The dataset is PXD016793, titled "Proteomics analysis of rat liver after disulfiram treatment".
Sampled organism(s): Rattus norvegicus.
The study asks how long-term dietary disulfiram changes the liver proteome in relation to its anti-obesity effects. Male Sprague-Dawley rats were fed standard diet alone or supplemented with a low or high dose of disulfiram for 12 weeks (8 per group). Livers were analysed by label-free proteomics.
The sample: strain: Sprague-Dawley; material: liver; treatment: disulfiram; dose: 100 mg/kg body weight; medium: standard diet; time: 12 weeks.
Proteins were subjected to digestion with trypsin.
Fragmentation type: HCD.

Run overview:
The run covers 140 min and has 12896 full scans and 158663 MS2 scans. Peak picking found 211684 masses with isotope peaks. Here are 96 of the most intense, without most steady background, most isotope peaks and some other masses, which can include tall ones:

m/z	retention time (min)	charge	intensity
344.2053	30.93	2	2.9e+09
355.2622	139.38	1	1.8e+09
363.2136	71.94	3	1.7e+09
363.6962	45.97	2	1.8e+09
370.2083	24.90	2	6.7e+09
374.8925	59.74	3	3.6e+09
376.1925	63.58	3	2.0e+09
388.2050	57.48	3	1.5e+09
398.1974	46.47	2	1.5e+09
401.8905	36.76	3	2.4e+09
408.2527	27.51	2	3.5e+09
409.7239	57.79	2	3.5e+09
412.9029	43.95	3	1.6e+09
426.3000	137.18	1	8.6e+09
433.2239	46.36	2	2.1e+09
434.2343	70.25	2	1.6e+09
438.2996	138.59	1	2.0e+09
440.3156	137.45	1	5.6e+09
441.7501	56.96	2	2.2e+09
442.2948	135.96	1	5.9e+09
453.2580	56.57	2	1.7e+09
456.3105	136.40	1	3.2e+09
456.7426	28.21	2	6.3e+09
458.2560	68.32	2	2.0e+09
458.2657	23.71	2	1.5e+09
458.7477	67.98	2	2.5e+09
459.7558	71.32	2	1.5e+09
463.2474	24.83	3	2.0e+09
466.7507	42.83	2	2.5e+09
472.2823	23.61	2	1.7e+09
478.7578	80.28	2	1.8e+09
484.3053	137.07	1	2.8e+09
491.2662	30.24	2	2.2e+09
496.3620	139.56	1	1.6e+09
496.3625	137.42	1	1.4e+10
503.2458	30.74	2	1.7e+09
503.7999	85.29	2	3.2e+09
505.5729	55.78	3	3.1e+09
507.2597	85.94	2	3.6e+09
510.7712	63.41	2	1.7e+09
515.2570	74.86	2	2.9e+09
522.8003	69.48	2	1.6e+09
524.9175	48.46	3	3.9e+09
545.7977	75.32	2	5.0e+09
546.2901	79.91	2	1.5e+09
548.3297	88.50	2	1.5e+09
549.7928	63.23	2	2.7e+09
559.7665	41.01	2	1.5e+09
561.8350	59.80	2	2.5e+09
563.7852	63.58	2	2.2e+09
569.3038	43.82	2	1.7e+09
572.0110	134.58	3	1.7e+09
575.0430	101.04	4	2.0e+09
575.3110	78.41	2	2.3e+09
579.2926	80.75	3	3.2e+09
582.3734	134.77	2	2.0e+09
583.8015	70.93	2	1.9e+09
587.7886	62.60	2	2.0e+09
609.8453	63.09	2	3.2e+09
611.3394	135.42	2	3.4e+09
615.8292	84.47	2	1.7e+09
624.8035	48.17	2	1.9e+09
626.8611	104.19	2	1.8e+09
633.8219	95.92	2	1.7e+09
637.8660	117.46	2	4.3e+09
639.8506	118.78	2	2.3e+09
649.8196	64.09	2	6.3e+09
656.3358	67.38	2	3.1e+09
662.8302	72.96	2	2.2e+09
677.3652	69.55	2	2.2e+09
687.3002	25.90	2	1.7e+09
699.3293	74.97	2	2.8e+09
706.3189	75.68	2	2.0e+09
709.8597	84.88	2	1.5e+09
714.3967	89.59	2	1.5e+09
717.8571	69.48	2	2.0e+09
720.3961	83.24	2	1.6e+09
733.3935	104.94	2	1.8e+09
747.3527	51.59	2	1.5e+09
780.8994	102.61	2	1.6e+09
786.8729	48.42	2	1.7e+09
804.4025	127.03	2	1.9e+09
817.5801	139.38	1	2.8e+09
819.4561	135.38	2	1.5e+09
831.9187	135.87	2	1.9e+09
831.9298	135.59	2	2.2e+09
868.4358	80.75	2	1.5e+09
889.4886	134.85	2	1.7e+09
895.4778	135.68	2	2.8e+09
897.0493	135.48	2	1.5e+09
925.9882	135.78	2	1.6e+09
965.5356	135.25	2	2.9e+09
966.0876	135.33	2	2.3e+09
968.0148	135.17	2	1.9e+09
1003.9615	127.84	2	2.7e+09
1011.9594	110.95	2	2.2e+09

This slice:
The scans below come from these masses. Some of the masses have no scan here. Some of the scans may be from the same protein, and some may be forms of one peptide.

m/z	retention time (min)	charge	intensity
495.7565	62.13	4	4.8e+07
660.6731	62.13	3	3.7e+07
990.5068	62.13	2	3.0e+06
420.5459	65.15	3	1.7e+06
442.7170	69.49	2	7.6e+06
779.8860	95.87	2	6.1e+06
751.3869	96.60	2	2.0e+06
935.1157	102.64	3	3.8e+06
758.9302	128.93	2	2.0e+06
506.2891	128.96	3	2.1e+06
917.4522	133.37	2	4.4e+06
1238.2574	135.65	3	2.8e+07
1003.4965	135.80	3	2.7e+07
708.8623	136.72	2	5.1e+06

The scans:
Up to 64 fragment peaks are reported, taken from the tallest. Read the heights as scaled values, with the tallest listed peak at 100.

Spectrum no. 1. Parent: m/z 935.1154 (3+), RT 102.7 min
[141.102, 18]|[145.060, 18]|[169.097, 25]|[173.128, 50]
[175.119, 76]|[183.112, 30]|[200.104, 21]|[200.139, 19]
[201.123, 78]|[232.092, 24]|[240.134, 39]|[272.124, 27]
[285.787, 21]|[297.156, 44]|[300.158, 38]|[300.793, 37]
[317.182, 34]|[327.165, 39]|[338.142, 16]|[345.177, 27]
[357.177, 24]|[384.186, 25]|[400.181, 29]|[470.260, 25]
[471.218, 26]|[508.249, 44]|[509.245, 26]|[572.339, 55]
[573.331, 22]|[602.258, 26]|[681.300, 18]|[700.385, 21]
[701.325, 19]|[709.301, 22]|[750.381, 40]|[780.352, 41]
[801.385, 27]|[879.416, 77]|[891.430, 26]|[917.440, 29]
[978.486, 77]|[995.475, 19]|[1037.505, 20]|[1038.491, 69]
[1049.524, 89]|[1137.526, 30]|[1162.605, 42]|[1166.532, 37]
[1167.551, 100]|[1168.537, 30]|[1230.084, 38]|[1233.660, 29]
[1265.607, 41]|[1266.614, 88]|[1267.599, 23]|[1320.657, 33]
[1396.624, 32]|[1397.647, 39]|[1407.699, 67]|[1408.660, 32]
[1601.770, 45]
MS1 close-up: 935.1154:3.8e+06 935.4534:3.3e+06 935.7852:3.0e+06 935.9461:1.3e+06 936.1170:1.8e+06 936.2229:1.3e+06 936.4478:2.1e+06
Matched peaks:
175.119 y1 +R
508.249 y4 +GFE
750.381 y6 +EL
879.416 y7 +E
978.486 y8 +V
1049.524 y9 +A
1162.605 y10 +L
1233.660 y11 +A
1320.657 y12 +S
1407.699 y13 +S
1601.770 y15 +GH
801.385 y15++
1038.491 y19++
1230.084 y23++
201.123 b2 +IS
345.177 b4 +GS
1396.624 b14
1137.526 y21-NH3++
183.112 b2-H2O
240.134 b3-H2O
327.165 b4-H2O
1168.537 b24-NH3++
173.128 a2
317.182 a4
141.102 int(PA-CO)
145.060 int(SG)
169.097 int(PA)
200.104 int(AQ)
232.092 int(SGS)
297.156 int(PAQ)
384.186 int(SPAQ)
471.218 int(PAQSS)
Leading candidate: ISGSPAQSSC(cam)QVGHSSALAVEELGFER (confident, 99%)

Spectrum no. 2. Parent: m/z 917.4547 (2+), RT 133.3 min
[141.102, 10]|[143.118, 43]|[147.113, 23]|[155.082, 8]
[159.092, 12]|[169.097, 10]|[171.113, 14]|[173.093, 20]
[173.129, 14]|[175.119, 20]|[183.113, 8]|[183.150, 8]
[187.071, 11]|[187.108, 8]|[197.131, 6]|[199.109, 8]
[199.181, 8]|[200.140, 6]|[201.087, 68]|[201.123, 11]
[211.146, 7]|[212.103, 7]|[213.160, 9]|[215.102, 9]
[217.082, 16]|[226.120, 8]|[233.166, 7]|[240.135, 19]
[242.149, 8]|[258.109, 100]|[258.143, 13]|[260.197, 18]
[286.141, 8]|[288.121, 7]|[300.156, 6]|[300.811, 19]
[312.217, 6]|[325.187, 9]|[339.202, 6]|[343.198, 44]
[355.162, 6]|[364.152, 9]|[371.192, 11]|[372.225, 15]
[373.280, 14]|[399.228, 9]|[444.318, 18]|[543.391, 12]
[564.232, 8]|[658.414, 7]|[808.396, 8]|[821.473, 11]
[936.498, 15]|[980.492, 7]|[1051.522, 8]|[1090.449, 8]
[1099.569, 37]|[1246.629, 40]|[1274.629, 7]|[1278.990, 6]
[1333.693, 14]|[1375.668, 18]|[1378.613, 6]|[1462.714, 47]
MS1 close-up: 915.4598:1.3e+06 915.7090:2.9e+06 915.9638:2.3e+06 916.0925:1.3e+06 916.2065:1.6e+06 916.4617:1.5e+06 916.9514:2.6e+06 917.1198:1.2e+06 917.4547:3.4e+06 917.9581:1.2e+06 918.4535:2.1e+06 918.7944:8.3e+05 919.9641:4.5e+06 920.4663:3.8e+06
Matched peaks: no assignments
Leading candidate: unknown

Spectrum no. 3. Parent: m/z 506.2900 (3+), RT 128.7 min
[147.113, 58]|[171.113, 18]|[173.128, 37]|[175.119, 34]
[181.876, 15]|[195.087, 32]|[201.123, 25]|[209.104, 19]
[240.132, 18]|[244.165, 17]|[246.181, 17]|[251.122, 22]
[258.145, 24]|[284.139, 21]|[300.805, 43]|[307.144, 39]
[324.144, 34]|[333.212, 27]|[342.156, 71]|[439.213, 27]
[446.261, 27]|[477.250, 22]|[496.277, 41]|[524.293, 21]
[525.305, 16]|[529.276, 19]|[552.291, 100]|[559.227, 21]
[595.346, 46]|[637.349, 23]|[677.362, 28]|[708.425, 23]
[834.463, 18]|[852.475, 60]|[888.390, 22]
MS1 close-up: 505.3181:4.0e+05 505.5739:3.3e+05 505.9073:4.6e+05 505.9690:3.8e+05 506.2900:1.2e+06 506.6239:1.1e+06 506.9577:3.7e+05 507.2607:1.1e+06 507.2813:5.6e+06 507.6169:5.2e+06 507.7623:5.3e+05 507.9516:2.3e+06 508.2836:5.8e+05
Matched peaks:
147.113 y1 +K
246.181 y2 +V
333.212 y3 +S
496.277 y4 +Y
595.346 y5 +V
708.425 y6 +L
852.475 y8 +GS
195.087 b2 +HG
342.156 b3 +F
439.213 b4 +P
552.291 b5 +L
240.132 y4-NH3++
834.463 y8-H2O
324.144 b3-H2O
171.113 int(IG)
173.128 int(SL-CO)
201.123 int(SL)
258.145 int(IGS)
Leading candidate: HGFPLIGSLVYSVK (confident, 99%)

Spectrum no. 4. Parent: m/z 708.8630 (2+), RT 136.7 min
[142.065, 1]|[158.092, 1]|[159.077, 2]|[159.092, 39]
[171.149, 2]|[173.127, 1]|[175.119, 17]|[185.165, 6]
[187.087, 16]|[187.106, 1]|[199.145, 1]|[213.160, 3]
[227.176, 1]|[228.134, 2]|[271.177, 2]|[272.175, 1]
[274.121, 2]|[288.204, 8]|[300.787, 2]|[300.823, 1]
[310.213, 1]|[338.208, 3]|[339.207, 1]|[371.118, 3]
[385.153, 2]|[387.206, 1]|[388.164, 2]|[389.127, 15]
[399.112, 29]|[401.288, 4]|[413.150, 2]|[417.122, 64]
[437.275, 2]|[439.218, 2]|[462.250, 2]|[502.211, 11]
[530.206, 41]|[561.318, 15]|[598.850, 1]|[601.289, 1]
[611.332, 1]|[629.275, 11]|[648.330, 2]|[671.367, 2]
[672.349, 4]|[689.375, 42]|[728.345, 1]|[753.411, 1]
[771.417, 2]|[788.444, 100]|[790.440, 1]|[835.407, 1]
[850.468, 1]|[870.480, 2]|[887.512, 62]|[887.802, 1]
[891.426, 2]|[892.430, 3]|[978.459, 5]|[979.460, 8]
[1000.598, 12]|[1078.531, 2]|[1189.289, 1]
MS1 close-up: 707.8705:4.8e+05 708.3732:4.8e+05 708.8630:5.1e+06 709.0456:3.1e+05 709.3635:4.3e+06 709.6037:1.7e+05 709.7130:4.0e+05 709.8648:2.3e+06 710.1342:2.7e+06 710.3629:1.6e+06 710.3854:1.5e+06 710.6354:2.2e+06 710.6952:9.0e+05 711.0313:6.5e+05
Matched peaks:
175.119 y1 +R
288.204 y2 +L
401.288 y3 +L
561.318 y4 +C(cam)
689.375 y5 +Q
788.444 y6 +V
887.512 y7 +V
1000.598 y8 +L
417.122 b3 +C(pyrocam)SW
530.206 b4 +L
629.275 b5 +V
728.345 b6 +V
158.092 y1-NH3
271.177 y2-NH3
672.349 y5-NH3
771.417 y6-NH3
870.480 y7-NH3
399.112 b3-H2O
389.127 a3
502.211 a4
171.149 int(VV-CO)
185.165 int(LV-CO)
199.145 int(VV)
213.160 int(LV)
227.176 int(LL)
228.134 int(VQ)
274.121 int(SW)
387.206 int(SWL)
388.164 int(VQC(cam))
159.092 imm(W)
Leading candidate: C(pyrocam)SWLVVQC(cam)LLR (leaning, 70%)

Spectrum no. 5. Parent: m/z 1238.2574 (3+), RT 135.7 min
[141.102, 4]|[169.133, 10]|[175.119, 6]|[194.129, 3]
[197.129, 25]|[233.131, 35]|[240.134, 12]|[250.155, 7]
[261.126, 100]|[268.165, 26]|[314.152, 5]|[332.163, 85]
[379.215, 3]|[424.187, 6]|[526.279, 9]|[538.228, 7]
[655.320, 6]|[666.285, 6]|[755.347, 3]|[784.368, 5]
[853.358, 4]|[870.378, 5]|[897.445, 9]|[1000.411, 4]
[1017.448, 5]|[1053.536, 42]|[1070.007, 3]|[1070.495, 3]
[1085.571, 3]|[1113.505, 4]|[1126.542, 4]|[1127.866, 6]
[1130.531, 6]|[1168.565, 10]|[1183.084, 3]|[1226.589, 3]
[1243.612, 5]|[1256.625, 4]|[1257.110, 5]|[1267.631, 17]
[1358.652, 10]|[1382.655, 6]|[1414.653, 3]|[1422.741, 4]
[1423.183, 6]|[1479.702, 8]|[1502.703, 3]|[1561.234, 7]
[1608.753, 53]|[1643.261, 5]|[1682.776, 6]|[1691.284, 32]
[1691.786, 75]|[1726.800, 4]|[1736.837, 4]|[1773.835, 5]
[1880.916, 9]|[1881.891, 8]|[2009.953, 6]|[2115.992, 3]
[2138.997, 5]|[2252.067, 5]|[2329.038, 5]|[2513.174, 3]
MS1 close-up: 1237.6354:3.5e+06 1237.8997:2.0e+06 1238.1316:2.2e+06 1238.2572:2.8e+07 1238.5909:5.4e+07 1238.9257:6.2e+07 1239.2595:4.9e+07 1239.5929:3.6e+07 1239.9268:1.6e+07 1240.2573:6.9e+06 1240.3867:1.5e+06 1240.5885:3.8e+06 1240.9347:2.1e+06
Matched peaks: no assignments
Leading candidate: no peptide assigned

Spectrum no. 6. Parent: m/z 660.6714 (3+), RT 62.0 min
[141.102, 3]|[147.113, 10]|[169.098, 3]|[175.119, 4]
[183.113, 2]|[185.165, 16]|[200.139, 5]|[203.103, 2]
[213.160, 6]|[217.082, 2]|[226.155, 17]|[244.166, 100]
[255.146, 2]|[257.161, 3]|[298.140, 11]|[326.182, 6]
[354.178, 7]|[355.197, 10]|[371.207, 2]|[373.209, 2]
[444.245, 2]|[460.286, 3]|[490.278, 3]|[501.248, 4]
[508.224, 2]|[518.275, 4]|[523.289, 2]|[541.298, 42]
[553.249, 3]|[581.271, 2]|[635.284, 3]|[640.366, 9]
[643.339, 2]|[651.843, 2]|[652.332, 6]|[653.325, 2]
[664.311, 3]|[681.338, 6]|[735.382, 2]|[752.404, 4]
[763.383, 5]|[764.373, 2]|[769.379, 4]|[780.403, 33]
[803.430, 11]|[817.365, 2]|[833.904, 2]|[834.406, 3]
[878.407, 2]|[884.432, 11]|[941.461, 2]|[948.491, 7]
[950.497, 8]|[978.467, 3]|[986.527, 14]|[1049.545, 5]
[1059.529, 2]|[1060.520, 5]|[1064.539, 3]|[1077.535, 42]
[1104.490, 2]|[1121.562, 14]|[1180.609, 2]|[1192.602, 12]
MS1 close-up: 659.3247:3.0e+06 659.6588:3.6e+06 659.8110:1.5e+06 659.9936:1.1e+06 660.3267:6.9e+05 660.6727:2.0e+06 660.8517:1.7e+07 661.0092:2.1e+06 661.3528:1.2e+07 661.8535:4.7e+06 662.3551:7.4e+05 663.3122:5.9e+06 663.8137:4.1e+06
Matched peaks:
175.119 y1 +R
460.286 y4 +AIT
986.527 y9
1180.609 y11 +GH
769.379 y14++ +DEL
833.904 y15++ +E
884.432 y16++ +T
213.160 b2 +VL
185.165 a2
834.406 y15++ isotope
Leading candidate: VLTEDELGHPEKGDAITR (fairly confident, 90%)

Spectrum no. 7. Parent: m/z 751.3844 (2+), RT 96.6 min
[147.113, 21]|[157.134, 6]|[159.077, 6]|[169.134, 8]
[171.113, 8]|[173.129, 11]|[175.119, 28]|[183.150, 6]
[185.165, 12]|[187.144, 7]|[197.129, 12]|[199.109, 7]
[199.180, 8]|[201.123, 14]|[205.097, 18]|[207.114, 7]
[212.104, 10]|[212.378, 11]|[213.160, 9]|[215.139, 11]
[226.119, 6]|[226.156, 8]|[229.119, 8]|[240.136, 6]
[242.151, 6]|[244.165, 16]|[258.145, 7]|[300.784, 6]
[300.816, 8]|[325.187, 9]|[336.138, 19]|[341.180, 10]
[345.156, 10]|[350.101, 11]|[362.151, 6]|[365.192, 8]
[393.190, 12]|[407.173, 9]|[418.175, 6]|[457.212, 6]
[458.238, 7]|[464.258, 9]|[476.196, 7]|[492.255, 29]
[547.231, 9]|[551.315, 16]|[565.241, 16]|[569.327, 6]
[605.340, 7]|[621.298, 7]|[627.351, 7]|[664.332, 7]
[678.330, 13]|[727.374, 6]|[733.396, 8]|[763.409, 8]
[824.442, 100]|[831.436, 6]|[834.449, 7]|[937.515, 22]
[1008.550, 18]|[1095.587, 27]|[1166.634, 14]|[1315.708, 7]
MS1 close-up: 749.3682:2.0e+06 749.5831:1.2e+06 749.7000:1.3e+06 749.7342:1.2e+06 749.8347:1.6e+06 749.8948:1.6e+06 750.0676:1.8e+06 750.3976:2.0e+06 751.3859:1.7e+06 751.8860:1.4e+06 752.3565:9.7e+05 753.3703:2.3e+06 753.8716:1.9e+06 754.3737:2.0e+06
Matched peaks:
147.113 y1 +K
569.327 y4 +HVW
824.442 y7 +PTG
937.515 y8 +I
1008.550 y9 +A
1095.587 y10 +S
1166.634 y11 +A
205.097 b2 +FG
336.138 b3 +M
407.173 b4 +A
565.241 b6 +SA
678.330 b7 +I
476.196 b5-H2O
547.231 b6-H2O
393.190 int(PTGH)
492.255 int(PTGHV)
Leading candidate: FGMASAIPTGHVWK (confident, 99%)

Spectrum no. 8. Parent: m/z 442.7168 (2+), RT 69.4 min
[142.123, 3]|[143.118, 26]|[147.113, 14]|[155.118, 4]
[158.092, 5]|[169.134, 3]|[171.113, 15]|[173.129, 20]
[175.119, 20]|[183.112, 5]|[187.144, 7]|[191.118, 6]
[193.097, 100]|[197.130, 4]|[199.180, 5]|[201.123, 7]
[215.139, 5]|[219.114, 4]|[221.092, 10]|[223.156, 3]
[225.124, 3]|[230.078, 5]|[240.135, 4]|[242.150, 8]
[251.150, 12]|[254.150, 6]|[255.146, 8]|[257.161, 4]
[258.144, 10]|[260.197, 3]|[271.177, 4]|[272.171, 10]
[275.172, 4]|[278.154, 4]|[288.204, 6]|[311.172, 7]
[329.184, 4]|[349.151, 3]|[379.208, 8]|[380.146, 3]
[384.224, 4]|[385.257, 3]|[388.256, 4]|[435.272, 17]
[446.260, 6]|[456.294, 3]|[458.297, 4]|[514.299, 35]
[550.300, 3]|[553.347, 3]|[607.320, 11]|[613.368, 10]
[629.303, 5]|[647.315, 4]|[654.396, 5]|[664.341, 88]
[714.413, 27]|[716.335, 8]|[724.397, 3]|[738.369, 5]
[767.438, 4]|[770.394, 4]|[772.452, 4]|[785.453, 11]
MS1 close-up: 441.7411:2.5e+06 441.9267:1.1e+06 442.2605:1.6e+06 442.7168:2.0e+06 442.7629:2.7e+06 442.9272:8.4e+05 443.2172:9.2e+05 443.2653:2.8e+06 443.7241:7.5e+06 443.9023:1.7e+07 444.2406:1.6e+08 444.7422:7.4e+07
Matched peaks:
175.119 y1 +R
288.204 y2 +L
435.272 y3 +F
550.300 y4 +D
607.320 y5 +G
664.341 y6 +G
221.092 b2 +GY
158.092 y1-NH3
271.177 y2-NH3
647.315 y6-NH3
193.097 a2
230.078 int(GGD)
Leading candidate: GYGGDFLR (confident, 99%)

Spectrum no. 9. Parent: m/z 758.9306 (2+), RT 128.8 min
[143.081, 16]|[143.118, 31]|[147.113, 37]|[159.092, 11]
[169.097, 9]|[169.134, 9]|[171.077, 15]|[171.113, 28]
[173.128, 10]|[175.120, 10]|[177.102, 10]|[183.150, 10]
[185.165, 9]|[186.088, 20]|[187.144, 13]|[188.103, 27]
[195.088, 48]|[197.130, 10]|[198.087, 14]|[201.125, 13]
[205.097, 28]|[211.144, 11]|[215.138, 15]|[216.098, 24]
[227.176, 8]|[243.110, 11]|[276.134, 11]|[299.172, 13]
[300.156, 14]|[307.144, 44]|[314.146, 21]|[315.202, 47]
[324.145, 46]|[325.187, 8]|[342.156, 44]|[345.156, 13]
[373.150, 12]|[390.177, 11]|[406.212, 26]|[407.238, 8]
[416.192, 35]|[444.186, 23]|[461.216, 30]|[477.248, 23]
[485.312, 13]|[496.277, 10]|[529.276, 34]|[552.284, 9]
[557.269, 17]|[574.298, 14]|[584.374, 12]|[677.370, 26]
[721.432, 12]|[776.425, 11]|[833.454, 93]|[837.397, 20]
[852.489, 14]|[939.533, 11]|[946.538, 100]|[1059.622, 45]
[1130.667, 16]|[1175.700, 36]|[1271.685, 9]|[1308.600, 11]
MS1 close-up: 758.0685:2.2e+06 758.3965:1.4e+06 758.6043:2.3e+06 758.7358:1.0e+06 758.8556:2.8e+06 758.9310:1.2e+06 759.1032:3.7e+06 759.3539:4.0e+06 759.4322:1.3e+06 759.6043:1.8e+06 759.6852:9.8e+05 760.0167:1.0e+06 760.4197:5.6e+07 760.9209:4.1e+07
The same neutral mass as scan 3, in a different charge state and at about the same time. Recurring here: scan 3's b2, b3, b5, y1, y4 and y8.
Matched peaks:
147.113 y1 +K
496.277 y4 +YSV
852.489 y8
1175.700 y11 +PLI
195.088 b2 +HG
342.156 b3 +F
552.284 b5 +PL
1271.685 b12
315.202 y3-H2O
324.145 b3-H2O
Leading candidate: HGFPLIGSLVYSVK (confident, 99%)

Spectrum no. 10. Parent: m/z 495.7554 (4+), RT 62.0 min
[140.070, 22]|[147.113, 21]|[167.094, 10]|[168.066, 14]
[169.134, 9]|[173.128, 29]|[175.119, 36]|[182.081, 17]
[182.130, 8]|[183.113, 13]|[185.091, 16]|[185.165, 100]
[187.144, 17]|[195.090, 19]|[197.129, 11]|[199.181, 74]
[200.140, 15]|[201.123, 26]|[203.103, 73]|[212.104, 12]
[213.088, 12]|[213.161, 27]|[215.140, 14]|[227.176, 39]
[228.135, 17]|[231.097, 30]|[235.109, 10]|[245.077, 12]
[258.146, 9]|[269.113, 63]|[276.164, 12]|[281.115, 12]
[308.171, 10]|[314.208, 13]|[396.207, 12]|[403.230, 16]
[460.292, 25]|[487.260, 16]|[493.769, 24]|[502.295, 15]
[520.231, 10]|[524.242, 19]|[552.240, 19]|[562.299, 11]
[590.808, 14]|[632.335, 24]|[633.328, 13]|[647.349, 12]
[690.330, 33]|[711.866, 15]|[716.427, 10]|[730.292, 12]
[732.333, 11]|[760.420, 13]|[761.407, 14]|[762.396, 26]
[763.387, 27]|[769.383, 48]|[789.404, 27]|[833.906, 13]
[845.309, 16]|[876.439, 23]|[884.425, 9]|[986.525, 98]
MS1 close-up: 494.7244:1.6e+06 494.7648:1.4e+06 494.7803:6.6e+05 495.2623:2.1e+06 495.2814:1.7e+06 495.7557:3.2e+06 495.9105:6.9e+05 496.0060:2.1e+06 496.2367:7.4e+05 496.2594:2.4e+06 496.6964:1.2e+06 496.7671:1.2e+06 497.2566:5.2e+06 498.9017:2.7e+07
Same neutral mass as scan 6, at another charge and at about the same time. Shared peaks include scan 6's b2, y1, y4, y9, y14++, y15++ and y16++.
Matched peaks:
175.119 y1 +R
276.164 y2 +T
460.292 y4 +AI
632.335 y6 +GD
760.420 y7 +K
986.525 y9 +PE
493.769 y9++
562.299 y10++ +H
590.808 y11++ +G
647.349 y12++ +L
711.866 y13++ +E
769.383 y14++ +D
833.906 y15++ +E
884.425 y16++ +T
213.161 b2 +VL
314.208 b3 +T
185.165 a2
308.171 int(LGH)
Leading candidate: VLTEDELGHPEKGDAITR (confident, 99%)

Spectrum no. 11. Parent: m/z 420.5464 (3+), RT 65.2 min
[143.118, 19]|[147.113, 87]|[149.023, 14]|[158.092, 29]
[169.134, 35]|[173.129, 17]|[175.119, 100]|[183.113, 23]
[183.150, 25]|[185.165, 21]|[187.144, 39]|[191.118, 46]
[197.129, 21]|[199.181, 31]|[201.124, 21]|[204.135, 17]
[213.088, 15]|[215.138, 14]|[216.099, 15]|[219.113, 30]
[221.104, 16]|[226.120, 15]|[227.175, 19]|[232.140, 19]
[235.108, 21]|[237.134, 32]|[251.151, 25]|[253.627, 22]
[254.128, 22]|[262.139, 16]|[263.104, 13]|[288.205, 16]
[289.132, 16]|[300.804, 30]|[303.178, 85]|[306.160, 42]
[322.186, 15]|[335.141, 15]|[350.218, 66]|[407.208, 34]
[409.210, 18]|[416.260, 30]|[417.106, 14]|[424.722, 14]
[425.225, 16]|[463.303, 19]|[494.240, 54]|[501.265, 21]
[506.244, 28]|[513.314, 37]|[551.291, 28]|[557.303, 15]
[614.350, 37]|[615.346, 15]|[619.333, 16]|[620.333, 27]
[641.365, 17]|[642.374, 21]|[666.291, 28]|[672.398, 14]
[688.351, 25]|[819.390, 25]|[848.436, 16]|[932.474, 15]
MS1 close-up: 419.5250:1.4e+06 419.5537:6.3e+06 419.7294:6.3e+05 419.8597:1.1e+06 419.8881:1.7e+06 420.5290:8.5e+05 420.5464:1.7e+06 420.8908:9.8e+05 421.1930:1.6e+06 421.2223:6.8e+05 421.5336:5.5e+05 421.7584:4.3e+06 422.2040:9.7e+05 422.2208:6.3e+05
Matched peaks:
175.119 y1 +R
306.160 y2 +M
407.208 y3 +T
494.240 y4 +S
666.291 y6 +GD
350.218 b3 +LVH
463.303 b4 +L
158.092 y1-NH3
289.132 y2-NH3
185.165 a2
Leading candidate: LVHLMGDSTMR (confident, 99%)
Further peaks fit a co-eluting peptide: INTLMHYNVR, 3+, precursor 420.89. Ions: y4 551.291, y5 688.351, y6 819.390, y7 932.474

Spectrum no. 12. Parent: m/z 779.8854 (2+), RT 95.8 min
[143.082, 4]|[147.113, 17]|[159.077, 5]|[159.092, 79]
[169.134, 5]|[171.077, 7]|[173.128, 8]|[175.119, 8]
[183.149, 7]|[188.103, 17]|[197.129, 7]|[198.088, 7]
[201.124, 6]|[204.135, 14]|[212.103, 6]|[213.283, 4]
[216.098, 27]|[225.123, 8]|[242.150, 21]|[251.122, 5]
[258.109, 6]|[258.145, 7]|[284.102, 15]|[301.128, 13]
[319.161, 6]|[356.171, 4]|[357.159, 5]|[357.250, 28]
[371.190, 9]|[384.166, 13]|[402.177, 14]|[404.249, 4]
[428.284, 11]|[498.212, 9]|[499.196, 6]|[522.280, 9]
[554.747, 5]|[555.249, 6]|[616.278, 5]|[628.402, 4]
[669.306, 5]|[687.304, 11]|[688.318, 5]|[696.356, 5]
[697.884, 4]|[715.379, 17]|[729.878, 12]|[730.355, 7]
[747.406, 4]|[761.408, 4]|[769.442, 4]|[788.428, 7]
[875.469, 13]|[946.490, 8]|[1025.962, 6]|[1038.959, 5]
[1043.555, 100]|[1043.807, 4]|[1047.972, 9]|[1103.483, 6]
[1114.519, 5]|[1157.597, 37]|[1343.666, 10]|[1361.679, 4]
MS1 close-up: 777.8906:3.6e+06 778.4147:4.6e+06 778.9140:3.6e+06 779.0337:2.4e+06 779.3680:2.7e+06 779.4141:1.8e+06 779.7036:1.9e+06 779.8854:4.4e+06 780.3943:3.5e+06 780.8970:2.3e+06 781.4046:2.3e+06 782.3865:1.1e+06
Matched peaks:
147.113 y1 +K
357.250 y3 +PI
428.284 y4 +A
628.402 y6 +SL
788.428 y7 +C(cam)
875.469 y8 +S
1043.555 y10 +PA
522.280 y10++
1157.597 y11 +N
1343.666 y12 +W
216.098 b2 +NT
402.177 b3 +W
198.088 b2-H2O
384.166 b3-H2O
498.212 b4-H2O
499.196 b4-NH3
188.103 a2
159.077 int(AS)
173.128 int(SL-CO)
201.124 int(SL)
212.103 int(NP)
301.128 int(WN)
616.278 int(PASC(cam)SL)
159.092 imm(W)
Leading candidate: NTWNPASC(cam)SLAPIK (confident, 99%)

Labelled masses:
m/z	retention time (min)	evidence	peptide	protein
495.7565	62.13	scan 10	VLTEDELGHPEKGDAITR	Fdps
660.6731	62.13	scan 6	VLTEDELGHPEKGDAITR	Fdps
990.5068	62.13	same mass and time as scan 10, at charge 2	VLTEDELGHPEKGDAITR	Fdps
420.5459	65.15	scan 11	LVHLMGDSTMR	Nxpe4
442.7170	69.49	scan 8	GYGGDFLR	Nxpe4
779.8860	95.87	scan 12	NTWNPASC(cam)SLAPIK	Nxpe4
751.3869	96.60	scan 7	FGMASAIPTGHVWK	Nxpe4
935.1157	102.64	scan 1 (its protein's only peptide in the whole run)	ISGSPAQSSC(cam)QVGHSSALAVEELGFER	Mindy3 (rests on one peptide)
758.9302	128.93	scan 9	HGFPLIGSLVYSVK	Nxpe4
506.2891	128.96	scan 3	HGFPLIGSLVYSVK	Nxpe4
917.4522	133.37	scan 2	unknown	-
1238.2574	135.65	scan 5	unknown	-
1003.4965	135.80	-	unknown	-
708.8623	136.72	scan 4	C(pyrocam)SWLVVQC(cam)LLR (uncertain)	Fdps, if the peptide is right

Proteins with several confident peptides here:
- Scans 3, 7, 8, 9, 11 and 12: 5 peptides of NXPE family member 4 (Nxpe4, Q5XI89). These scans cover residues 131-138, 307-334, 343-353 and 396-409 of its 542 residues.